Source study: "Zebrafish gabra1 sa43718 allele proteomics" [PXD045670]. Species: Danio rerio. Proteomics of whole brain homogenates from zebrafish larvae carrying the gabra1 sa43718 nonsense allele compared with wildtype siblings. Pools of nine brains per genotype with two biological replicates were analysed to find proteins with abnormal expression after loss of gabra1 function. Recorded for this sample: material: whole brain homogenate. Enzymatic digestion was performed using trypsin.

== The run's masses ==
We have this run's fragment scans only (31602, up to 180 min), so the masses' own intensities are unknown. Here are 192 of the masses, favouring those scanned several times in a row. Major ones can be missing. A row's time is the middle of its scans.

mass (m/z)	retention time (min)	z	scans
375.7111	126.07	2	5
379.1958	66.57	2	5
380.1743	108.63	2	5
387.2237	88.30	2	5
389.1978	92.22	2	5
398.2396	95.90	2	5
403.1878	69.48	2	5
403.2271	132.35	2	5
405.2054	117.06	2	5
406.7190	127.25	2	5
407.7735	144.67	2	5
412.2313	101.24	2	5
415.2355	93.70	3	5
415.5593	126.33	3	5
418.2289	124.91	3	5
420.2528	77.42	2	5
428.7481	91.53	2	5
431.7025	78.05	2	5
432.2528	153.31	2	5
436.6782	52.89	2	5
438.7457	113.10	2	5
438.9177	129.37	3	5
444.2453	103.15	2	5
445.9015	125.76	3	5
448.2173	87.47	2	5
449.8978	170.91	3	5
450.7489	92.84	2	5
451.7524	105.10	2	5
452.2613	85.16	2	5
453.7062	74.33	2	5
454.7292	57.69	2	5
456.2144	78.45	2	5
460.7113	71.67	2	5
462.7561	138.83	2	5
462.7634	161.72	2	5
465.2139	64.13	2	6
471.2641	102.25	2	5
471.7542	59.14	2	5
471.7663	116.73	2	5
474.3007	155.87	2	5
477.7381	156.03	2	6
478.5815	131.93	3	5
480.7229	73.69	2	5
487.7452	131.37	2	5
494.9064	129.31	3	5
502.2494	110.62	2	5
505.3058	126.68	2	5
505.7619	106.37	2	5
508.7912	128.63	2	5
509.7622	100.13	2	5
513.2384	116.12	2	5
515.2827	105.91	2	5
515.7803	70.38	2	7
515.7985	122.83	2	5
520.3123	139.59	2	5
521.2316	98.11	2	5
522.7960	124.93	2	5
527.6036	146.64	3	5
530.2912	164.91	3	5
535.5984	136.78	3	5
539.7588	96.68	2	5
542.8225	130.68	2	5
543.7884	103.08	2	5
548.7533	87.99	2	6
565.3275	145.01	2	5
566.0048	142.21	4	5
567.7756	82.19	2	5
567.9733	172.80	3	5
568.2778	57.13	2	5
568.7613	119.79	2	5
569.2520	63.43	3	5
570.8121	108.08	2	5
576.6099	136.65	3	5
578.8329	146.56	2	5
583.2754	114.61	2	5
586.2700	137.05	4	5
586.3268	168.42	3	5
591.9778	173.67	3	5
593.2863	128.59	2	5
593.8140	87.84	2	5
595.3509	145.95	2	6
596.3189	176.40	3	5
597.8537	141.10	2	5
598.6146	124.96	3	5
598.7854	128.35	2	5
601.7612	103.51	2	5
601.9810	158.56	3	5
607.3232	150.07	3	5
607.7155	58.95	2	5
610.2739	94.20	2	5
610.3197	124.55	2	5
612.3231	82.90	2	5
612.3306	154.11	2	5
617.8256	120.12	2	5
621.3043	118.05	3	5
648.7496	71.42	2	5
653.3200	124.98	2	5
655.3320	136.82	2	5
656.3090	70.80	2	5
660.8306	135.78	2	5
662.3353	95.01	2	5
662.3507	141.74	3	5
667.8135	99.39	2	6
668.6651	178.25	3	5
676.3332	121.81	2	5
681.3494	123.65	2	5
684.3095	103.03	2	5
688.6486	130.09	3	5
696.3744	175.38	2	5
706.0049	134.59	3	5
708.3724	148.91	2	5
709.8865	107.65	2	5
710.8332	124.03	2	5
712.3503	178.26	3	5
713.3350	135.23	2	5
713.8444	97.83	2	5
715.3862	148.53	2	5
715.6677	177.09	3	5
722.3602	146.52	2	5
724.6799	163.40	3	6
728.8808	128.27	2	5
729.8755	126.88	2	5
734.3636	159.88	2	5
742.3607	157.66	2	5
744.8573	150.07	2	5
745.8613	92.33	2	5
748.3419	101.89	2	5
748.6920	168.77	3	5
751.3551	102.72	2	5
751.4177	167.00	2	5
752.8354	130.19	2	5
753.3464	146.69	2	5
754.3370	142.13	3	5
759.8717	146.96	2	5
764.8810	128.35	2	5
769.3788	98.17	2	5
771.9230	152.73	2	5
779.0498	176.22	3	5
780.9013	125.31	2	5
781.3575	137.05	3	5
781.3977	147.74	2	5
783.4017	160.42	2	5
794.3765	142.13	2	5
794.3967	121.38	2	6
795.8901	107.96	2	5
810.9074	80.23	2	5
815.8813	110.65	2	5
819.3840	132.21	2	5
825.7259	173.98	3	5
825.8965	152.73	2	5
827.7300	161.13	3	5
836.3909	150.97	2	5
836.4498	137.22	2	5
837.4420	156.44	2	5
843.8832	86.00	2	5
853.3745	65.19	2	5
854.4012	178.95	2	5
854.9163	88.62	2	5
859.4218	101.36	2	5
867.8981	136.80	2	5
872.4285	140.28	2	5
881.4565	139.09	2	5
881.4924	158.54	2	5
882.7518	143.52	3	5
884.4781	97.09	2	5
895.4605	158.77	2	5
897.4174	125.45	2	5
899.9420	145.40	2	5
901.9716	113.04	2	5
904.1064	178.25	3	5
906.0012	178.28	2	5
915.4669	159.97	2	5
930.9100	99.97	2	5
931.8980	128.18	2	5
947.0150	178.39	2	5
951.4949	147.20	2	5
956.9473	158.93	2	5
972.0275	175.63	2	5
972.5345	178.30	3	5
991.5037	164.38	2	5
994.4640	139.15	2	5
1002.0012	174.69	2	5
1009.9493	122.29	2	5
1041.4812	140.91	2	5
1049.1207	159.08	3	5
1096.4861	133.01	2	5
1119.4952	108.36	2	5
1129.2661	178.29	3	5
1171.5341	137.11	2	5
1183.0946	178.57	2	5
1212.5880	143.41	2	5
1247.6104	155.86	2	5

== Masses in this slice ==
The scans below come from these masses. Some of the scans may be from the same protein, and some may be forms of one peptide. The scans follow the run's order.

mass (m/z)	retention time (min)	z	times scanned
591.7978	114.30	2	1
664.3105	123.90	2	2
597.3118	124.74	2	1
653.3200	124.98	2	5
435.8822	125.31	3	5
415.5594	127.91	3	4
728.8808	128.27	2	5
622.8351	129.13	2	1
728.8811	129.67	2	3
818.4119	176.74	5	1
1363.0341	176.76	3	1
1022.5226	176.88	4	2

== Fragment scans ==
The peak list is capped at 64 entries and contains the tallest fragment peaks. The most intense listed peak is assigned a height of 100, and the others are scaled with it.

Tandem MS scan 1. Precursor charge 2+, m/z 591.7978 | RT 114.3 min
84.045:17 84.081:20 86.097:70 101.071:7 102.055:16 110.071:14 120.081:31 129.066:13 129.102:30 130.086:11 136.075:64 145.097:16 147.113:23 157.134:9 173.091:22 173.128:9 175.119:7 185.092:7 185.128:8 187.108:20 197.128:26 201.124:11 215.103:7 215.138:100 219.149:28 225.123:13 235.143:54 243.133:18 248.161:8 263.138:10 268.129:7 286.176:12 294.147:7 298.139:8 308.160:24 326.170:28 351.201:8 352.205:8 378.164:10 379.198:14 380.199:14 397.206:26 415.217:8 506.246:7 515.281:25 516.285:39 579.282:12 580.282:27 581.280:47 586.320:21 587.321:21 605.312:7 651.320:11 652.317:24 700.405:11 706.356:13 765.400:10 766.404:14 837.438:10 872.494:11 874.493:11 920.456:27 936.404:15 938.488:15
Ions assigned:
y1 +K: 147.113
y2 +T: 248.161
y4 +EE: 506.246
y5 +V: 605.312
y6 +T: 706.356
y8 +DV: 920.456
b2 +YV: 263.138
b3 +D: 378.164
y1-H2O: 129.102
y1-NH3: 130.086
a2: 235.143
imm. E-H2O: 84.045
imm. K-NH3: 84.081
imm. E: 102.055
imm. Y: 136.075
Hits:
- YVDVTVEETK	99%
From: Si:dkey-87o1.2 (si:dkey-87o1.2, F8W378)

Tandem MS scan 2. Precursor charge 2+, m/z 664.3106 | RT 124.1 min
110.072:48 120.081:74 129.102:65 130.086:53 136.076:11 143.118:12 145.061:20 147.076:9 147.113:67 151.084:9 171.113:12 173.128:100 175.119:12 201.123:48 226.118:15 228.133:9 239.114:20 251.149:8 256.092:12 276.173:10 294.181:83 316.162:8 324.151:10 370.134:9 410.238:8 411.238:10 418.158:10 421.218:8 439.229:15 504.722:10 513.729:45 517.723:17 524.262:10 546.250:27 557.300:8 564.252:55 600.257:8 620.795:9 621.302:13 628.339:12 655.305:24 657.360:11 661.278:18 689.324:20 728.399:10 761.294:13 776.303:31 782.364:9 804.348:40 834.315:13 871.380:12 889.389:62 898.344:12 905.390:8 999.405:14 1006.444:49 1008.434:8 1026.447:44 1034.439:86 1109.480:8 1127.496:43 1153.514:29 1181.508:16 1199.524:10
Ions assigned:
y1 +K: 147.113
y2 +F: 294.181
y6: 776.303
y7 +L: 889.389
y8 +H: 1026.447
y8++: 513.729
y9 +T: 1127.496
y9++: 564.252
y10++ +L: 620.795
b2 +SL: 201.123
b4 +TH: 439.229
b6 +LD[Cation:Na]: 689.324
b7 +D: 804.348
b8 +T: 905.390
b9 +E: 1034.439
b9++: 517.723
b10 +F: 1181.508
y1-H2O: 129.102
y1-NH3: 130.086
y7-H2O: 871.380
y8-H2O: 1008.434
y8-H2O++: 504.722
y9-H2O: 1109.480
b4-H2O: 421.218
a2: 173.128
a4: 411.238
a9: 1006.444
a10: 1153.514
precursor-H2O++: 655.305
int TH: 239.114
int HL: 251.149
imm. H: 110.072
imm. F: 120.081
y10++ M+1: 621.302
Hits:
- SLTHLDDTEFK with a sodium ion in place of a proton (+21.982 Da) (unlocalised)	90%
From: Apolipoprotein A-Ib (apoa1b, A0A0R4IKF0)

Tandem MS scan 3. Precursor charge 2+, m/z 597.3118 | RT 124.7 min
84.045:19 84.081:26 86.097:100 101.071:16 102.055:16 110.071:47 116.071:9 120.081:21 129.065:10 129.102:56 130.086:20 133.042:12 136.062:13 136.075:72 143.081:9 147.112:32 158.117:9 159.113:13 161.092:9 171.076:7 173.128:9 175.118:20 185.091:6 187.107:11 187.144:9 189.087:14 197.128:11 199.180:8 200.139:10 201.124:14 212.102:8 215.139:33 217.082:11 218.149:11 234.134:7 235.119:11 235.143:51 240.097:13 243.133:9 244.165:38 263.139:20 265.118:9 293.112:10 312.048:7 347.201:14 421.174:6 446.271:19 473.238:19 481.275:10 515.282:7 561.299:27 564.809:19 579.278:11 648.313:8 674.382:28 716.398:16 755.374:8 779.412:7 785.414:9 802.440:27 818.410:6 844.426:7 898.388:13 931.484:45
Ions assigned:
y1 +R: 175.118
y3 +TA: 347.201
y4 +V: 446.271
y5 +D: 561.299
y6 +L: 674.382
y7 +Q: 802.440
y8 +E: 931.484
b2 +VY: 263.139
y7-NH3: 785.414
a2: 235.143
int YEQ: 421.174
imm. E-H2O: 84.045
imm. L/I: 86.097
imm. Q: 101.071
imm. E: 102.055
imm. Y: 136.075
Hits:
- VYEQLDVTAR	99%
From: Cerebellar degeneration-related protein 2-like (cdr2l, Q6NZT2)

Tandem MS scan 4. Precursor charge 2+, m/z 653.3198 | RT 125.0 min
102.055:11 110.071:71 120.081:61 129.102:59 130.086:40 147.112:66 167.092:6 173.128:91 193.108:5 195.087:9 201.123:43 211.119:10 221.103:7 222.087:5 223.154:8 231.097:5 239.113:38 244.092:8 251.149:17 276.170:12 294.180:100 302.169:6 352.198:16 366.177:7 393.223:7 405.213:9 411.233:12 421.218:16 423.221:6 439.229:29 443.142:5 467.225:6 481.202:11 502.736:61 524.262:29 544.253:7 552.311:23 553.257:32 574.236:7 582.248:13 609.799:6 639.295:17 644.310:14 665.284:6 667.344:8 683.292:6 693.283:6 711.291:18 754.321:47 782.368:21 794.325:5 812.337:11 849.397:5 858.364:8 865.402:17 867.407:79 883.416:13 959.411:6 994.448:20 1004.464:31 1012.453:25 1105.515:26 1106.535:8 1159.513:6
Relative to scan 2, the neutral mass is about 21.98 Da lighter. Shared peaks include that scan's b2, b4, y1 and y2. Moved by the same mass: that scan's b6 to 667.344, b7 to 782.368, b8 to 883.416, b9 to 1012.453, b10 to 1159.513.
Ions assigned:
y1 +K: 147.112
y2 +F: 294.180
y3 +E: 423.221
y5 +DT: 639.295
y6 +D: 754.321
y7 +L: 867.407
y8 +H: 1004.464
y8++: 502.736
y9 +T: 1105.515
y9++: 553.257
y10++ +L: 609.799
b2 +SL: 201.123
b3 +T: 302.169
b4 +H: 439.229
b5 +L: 552.311
b6 +D: 667.344
b7 +D: 782.368
b8 +T: 883.416
b9 +E: 1012.453
b10 +F: 1159.513
y1-H2O: 129.102
y1-NH3: 130.086
y2-H2O: 276.170
y3-H2O: 405.213
y7-H2O: 849.397
y9-H2O++: 544.253
b4-H2O: 421.218
b8-H2O: 865.402
b9-H2O: 994.448
a2: 173.128
a4: 411.233
precursor-H2O++: 644.310
int TH-CO: 211.119
int TH-H2O: 221.103
int HL-CO: 223.154
int TE: 231.097
int TH: 239.113
int HL: 251.149
int LTH: 352.198
int HLD: 366.177
int THLD: 467.225
int HLDD: 481.202
imm. E: 102.055
imm. H: 110.071
imm. F: 120.081
Hits:
- SLTHLDDTEFK	99%
From: Apolipoprotein A-Ib (apoa1b, A0A0R4IKF0)

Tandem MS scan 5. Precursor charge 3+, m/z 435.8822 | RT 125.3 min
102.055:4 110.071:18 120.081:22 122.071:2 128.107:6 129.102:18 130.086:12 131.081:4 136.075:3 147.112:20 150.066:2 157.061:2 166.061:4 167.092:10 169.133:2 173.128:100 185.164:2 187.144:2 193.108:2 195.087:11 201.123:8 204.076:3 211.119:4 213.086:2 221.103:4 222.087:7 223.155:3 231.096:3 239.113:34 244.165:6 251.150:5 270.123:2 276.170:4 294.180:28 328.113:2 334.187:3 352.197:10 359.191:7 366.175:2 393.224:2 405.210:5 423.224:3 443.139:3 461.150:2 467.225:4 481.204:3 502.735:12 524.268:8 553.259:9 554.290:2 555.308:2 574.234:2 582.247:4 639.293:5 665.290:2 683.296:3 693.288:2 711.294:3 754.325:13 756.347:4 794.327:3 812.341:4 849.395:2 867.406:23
Same neutral mass as scan 4, at another charge and at about the same time. Shared peaks include scan 4's y1, y2, y3, y5, y6, y7, y8++ and y9++.
Ions assigned:
y1 +K: 147.112
y2 +F: 294.180
y3 +E: 423.224
y4 +T: 524.268
y5 +D: 639.293
y6 +D: 754.325
y7 +L: 867.406
y8++ +H: 502.735
y9++ +T: 553.259
b2 +SL: 201.123
y1-H2O: 129.102
y1-NH3: 130.086
y2-H2O: 276.170
y3-H2O: 405.210
y7-H2O: 849.395
a2: 173.128
int TH-CO: 211.119
int TE-H2O: 213.086
int TH-H2O: 221.103
int HL-CO: 223.155
int TE: 231.096
int TH: 239.113
int HL: 251.150
int LTH-H2O: 334.187
int LTH: 352.197
int HLD: 366.175
int DDTE: 461.150
int THLD: 467.225
int HLDD: 481.204
imm. E: 102.055
imm. H: 110.071
imm. F: 120.081
Hits:
- SLTHLDDTEFK	99%
From: Apolipoprotein A-Ib (apoa1b, A0A0R4IKF0)

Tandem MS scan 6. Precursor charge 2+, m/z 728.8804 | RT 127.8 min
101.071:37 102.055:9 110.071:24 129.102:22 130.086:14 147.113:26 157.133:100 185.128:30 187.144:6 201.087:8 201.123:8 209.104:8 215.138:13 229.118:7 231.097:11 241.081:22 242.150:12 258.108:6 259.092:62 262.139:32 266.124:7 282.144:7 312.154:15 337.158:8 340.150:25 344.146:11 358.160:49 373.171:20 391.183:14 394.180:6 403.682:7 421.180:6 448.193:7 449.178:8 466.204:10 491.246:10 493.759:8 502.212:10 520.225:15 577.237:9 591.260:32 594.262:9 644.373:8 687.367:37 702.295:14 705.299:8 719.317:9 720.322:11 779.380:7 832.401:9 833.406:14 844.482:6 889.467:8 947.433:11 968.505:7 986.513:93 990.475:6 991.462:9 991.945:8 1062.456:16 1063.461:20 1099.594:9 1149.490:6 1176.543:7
Ions assigned: none
Hits: unknown
Seems to contain ions of: ALQEAHQQTLDDLQAEEDK [z=3] - y1 147.113, b2 185.128, y2 262.139, y3 391.183, y4 520.225, y5 591.260, y6 719.317, y7 832.401, y8 947.433, y9 1062.456

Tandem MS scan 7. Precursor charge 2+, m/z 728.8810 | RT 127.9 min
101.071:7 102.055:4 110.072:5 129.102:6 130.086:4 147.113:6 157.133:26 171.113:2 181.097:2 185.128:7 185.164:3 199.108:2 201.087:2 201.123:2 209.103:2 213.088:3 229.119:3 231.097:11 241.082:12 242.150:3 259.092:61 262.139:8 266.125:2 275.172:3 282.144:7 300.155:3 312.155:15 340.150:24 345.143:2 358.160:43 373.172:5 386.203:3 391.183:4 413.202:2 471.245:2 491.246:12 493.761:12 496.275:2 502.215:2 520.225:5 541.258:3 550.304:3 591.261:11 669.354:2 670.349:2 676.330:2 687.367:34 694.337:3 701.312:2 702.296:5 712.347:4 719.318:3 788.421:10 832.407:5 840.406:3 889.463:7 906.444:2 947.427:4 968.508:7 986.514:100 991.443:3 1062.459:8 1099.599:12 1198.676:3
Ions assigned: none
Hits: unidentified
Seems to contain ions of: ALQEAHQQTLDDLQAEEDK [z=3] - y1 147.113, b2 185.128, y2 262.139, y3 391.183, y4 520.225, y5 591.261, y6 719.318, y7 832.407, b8 906.444, y8 947.427, y9 1062.459

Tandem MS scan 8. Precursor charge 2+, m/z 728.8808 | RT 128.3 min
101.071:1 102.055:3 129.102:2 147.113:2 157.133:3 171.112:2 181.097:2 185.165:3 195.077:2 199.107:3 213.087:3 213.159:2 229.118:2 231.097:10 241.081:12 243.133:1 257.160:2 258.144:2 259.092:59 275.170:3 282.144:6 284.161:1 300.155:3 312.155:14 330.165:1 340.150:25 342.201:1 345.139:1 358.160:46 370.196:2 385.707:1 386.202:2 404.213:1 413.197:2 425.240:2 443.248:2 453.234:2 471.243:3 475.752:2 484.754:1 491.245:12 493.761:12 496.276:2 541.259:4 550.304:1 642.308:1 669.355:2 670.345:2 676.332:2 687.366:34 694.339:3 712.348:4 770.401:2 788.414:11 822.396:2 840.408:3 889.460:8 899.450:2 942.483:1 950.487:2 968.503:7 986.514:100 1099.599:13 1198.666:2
Ions assigned: none
Hits: no peptide assigned

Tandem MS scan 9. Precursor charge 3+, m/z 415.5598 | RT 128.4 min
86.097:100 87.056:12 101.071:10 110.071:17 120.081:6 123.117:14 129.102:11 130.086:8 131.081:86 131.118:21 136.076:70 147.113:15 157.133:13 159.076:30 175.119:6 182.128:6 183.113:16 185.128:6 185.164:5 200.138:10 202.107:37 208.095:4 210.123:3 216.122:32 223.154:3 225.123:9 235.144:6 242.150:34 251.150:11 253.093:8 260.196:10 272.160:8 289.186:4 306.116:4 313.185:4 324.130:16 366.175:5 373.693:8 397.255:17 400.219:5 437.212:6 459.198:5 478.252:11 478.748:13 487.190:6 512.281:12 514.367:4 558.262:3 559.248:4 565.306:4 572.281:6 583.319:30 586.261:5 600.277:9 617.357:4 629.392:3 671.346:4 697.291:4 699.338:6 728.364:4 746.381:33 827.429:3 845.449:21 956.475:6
Ions assigned:
y1 +K: 147.113
y2 +L: 260.196
y3 +H: 397.255
y4 +D: 512.281
y5 +A: 583.319
y6 +Y: 746.381
y6++: 373.693
y7 +V: 845.449
b2 +SA: 159.076
b3 +L: 272.160
b4 +Q: 400.219
y1-H2O: 129.102
y1-NH3: 130.086
y5-H2O: 565.306
y6-H2O: 728.364
y8-NH3: 956.475
y8-H2O++: 478.252
y8-NH3++: 478.748
a2: 131.081
int AL-CO: 157.133
int AL: 185.128
int HL-CO: 223.154
int LQ: 242.150
int HL: 251.150
int DH: 253.093
int ALQ: 313.185
int ADH: 324.130
int DHL: 366.175
int ADHL: 437.212
int YADH: 487.190
imm. L/I: 86.097
imm. Q: 101.071
imm. H: 110.071
imm. Y: 136.076
Hits:
- SALQVYADHLK	99%
From: Apolipoprotein A-Ib (apoa1b, A0A0R4IKF0)

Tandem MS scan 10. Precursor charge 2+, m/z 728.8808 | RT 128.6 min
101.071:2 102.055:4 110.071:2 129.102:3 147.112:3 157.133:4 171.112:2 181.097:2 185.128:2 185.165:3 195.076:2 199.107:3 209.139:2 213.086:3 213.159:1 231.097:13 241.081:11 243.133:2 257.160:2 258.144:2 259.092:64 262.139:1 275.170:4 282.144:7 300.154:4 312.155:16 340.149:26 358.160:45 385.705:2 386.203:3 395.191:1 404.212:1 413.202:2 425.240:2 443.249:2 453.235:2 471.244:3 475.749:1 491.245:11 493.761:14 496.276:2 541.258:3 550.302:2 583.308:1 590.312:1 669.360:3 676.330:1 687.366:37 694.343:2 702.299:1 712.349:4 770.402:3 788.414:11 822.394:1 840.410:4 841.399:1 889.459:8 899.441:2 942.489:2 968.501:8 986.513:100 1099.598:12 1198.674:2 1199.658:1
Ions assigned: none
Hits: none found

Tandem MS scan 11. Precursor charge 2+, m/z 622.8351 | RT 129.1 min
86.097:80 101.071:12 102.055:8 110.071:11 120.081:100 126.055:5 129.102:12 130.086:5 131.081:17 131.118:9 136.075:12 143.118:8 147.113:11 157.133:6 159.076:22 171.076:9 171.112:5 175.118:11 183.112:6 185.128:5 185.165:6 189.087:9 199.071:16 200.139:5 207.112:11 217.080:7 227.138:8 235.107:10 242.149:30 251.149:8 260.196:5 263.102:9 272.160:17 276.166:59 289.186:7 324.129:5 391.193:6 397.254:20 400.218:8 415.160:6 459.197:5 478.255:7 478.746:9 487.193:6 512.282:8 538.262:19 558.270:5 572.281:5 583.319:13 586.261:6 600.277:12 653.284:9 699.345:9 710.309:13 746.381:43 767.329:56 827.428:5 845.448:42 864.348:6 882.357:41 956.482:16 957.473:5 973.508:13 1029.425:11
Same neutral mass as scan 9, in a different charge state. Recurring here: scan 9's b4, y1, y2, y3, y4, y5, y6 and y7.
Ions assigned:
y1 +K: 147.113
y2 +L: 260.196
y3 +H: 397.254
y4 +D: 512.282
y5 +A: 583.319
y6 +Y: 746.381
y7 +V: 845.448
y8 +Q: 973.508
b2 +SA: 159.076
b3 +L: 272.160
b4 +Q: 400.218
y1-H2O: 129.102
y1-NH3: 130.086
y8-NH3: 956.482
y8-H2O++: 478.255
y8-NH3++: 478.746
a2: 131.081
int ADH: 324.129
int YADH: 487.193
imm. L/I: 86.097
imm. Q: 101.071
imm. H: 110.071
imm. Y: 136.075
Hits:
- SALQVYADHLK	99%
From: Apolipoprotein A-Ib (apoa1b, A0A0R4IKF0)

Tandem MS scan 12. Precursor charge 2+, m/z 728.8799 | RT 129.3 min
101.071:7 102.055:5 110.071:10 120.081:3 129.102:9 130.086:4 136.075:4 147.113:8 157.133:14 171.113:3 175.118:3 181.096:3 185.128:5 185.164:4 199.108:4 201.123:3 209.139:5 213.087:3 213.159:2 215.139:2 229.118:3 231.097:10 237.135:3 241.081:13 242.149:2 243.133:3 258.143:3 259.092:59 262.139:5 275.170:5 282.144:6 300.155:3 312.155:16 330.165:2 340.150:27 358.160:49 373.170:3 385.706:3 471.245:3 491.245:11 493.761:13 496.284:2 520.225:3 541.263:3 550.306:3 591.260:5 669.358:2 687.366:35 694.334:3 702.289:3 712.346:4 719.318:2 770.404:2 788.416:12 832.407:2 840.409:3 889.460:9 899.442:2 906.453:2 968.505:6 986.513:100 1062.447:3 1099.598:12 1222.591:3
Ions assigned: none
Hits: unknown

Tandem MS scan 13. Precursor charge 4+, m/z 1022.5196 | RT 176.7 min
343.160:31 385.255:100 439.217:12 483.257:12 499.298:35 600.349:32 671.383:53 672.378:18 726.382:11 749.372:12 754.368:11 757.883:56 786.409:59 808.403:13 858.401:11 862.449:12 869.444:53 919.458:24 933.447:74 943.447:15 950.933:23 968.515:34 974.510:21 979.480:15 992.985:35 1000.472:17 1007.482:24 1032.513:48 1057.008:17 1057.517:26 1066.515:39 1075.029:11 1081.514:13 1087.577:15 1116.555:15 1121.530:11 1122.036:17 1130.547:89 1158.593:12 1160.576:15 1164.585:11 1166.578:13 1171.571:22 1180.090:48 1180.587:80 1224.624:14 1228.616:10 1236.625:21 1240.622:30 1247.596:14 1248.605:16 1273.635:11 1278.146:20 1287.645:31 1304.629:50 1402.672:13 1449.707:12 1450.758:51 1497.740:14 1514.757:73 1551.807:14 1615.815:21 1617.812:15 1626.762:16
Ions assigned:
y3 +PIR: 385.255
y4 +N: 499.298
y5 +T: 600.349
y6 +A: 671.383
y7 +D: 786.409
y8 +M[Oxidation]: 933.447
y9 +V: 1032.513
y10 +Q: 1160.576
y11 +S: 1247.596
y12 +G: 1304.629
y14 +PL: 1514.757
y14++: 757.883
y15 +T: 1615.815
y15++: 808.403
b9: 974.510
b10 +L: 1087.577
b11 +H: 1224.624
b16++: 919.458
b17++ +F: 992.985
b18++ +F: 1066.515
b19++ +Q: 1130.547
b20++ +V: 1180.090
b21++ +I: 1236.625
y8-CH4SO: 869.444
y9-CH4SO: 968.515
y12-CH4SO: 1240.622
y14-CH4SO: 1450.758
y14-NH3: 1497.740
y14-NH3++: 749.372
y15-CH4SO: 1551.807
b18-H2O++: 1057.517
b19-H2O++: 1121.530
b19-NH3++: 1122.036
b20-NH3++: 1171.571
b22-H2O++: 1278.146
int IDN: 343.160
int PLGSQ: 483.257
b20++ M+1: 1180.587
y11 M+1: 1248.605
Hits:
- VFLGQSIDNLHSHFQNFFQVITPLGSQVM[Oxidation]DATNPIR	99%
From: Apolipoprotein A-Ib (apoa1b, A0A0R4IKF0)

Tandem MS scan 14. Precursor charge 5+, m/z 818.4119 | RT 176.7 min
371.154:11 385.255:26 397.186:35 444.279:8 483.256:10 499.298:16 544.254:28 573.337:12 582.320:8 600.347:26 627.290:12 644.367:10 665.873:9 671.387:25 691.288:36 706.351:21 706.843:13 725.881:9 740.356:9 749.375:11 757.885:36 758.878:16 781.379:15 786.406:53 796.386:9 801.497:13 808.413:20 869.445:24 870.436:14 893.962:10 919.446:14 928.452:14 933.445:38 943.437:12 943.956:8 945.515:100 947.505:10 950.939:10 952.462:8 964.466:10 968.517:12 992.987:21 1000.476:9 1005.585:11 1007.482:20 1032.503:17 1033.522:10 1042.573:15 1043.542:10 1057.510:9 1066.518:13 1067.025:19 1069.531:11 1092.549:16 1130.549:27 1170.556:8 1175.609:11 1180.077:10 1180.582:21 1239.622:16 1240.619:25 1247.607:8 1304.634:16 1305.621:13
Ions assigned:
y3 +PIR: 385.255
y4 +N: 499.298
y5 +T: 600.347
y6 +A: 671.387
y7 +D: 786.406
y8 +M[Oxidation]: 933.445
y9 +V: 1032.503
y11 +SQ: 1247.607
y12 +G: 1304.634
y14++ +PL: 757.885
y15++ +T: 808.413
b16++: 919.446
b17++ +F: 992.987
b18++ +F: 1066.518
b19++ +Q: 1130.549
b20++ +V: 1180.077
y8-CH4SO: 869.445
y9-CH4SO: 968.517
y12-CH4SO: 1240.619
y14-CH4SO++: 725.881
y14-NH3++: 749.375
y19-NH3++: 1043.542
b18-H2O++: 1057.510
int PLGSQ: 483.256
b18++ M+1: 1067.025
b20++ M+1: 1180.582
Hits:
- VFLGQSIDNLHSHFQNFFQVITPLGSQVM[Oxidation]DATNPIR at M+1	70%
- VFLGQSIDNLHSHFQNFFQ[Deamidated]VITPLGSQVM[Oxidation]DATNPIR	15%
The extra dalton could be deamidation or an isotope peak.
From: Apolipoprotein A-Ib (apoa1b, A0A0R4IKF0)

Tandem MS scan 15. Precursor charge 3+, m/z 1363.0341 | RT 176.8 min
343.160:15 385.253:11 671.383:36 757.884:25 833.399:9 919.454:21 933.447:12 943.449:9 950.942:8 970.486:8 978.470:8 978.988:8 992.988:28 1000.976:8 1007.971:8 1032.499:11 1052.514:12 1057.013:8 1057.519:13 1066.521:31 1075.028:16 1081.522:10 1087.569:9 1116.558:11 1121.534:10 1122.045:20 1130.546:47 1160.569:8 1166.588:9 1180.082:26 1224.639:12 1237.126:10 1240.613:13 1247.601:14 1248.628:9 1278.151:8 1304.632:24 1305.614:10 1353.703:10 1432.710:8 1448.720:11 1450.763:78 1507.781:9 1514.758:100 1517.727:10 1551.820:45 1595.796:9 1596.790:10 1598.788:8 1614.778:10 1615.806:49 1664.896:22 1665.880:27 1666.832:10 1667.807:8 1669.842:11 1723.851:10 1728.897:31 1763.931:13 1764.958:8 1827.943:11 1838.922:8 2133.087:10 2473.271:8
Same neutral mass as scan 13, at another charge and at about the same time. Recurring here: that scan's y8, y9, y10, y11, y12, y14, y14++ and y15.
Ions assigned:
y3 +PIR: 385.253
y6 +ATN: 671.383
y8 +M[Oxidation]D: 933.447
y9 +V: 1032.499
y10 +Q: 1160.569
y11 +S: 1247.601
y12 +G: 1304.632
y14 +PL: 1514.758
y14++: 757.884
y15 +T: 1615.806
y16 +I: 1728.897
y17 +V: 1827.943
b10: 1087.569
b11 +H: 1224.639
b13 +SH: 1448.720
b14 +F: 1595.796
b15 +Q: 1723.851
b16++ +N: 919.454
b17++ +F: 992.988
b18++ +F: 1066.521
b19++ +Q: 1130.546
b20++ +V: 1180.082
y13-CH4SO: 1353.703
y14-CH4SO: 1450.763
y15-NH3: 1598.788
y16-CH4SO: 1664.896
y20-H2O++: 1116.558
b18-H2O++: 1057.519
b19-H2O++: 1121.534
b19-NH3++: 1122.045
b22-H2O++: 1278.151
int IDN: 343.160
b14 M+1: 1596.790
Hits:
- VFLGQSIDNLHSHFQNFFQVITPLGSQVM[Oxidation]DATNPIR	90%
From: Apolipoprotein A-Ib (apoa1b, A0A0R4IKF0)

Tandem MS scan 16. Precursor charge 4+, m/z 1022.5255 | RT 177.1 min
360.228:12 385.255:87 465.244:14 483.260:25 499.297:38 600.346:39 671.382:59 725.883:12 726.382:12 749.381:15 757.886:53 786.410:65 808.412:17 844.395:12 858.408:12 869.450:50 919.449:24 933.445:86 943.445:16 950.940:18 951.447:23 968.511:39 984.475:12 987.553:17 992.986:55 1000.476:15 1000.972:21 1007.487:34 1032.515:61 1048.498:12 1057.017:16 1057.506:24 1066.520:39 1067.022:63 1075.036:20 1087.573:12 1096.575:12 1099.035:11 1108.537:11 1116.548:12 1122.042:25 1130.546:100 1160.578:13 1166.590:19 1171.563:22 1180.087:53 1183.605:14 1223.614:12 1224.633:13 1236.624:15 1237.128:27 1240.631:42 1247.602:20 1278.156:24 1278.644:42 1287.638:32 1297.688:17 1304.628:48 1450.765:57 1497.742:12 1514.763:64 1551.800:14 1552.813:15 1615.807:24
Same neutral mass as scan 15, in a different charge state and at about the same time. Recurring here: that scan's y8, y9, y10, y11, y12, y14, y14++ and y15.
Ions assigned:
y3 +PIR: 385.255
y4 +N: 499.297
y5 +T: 600.346
y6 +A: 671.382
y7 +D: 786.410
y8 +M[Oxidation]: 933.445
y9 +V: 1032.515
y10 +Q: 1160.578
y11 +S: 1247.602
y12 +G: 1304.628
y14 +PL: 1514.763
y14++: 757.886
y15 +T: 1615.807
y15++: 808.412
b3 +VFL: 360.228
b10: 1087.573
b11 +H: 1224.633
b16++: 919.449
b17++ +F: 992.986
b18++ +F: 1066.520
b19++ +Q: 1130.546
b20++ +V: 1180.087
b21++ +I: 1236.624
y8-CH4SO: 869.450
y9-CH4SO: 968.511
y10-CH4SO: 1096.575
y11-CH4SO: 1183.605
y12-CH4SO: 1240.631
y14-CH4SO: 1450.765
y14-NH3: 1497.742
y14-CH4SO++: 725.883
b17-NH3++: 984.475
b18-H2O++: 1057.506
b19-NH3++: 1122.042
b20-NH3++: 1171.563
b22-NH3++: 1278.644
y14-CH4SO++ M+1: 726.382
b18++ M+1: 1067.022
b21++ M+1: 1237.128
Hits:
- VFLGQSIDNLHSHFQNFFQVITPLGSQVM[Oxidation]DATNPIR	90%
From: Apolipoprotein A-Ib (apoa1b, A0A0R4IKF0)

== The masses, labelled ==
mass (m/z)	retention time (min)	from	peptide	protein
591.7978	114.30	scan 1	YVDVTVEETK	si:dkey-87o1.2
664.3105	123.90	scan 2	SLTHLDDTEFK, carrying a sodium ion in place of a proton (+21.982 Da) at an undetermined site	apoa1b
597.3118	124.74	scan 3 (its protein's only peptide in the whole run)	VYEQLDVTAR	cdr2l (rests on one peptide)
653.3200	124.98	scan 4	SLTHLDDTEFK	apoa1b
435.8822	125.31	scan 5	SLTHLDDTEFK	apoa1b
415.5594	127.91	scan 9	SALQVYADHLK	apoa1b
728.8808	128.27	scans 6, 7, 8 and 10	not assigned	-
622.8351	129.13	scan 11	SALQVYADHLK	apoa1b
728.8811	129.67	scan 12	not assigned	-
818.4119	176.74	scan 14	VFLGQSIDNLHSHFQNFFQVITPLGSQVM[Oxidation]DATNPIR at M+1 (uncertain)	apoa1b
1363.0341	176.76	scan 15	VFLGQSIDNLHSHFQNFFQVITPLGSQVM[Oxidation]DATNPIR	apoa1b
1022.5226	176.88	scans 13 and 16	VFLGQSIDNLHSHFQNFFQVITPLGSQVM[Oxidation]DATNPIR	apoa1b

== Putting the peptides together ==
- Scans 2, 4, 5, 9, 11, 13, 14, 15 and 16: 3 peptides of Apolipoprotein A-Ib (apoa1b, A0A0R4IKF0). These scans cover residues 34-44, 50-60 and 64-99 of its 257 residues.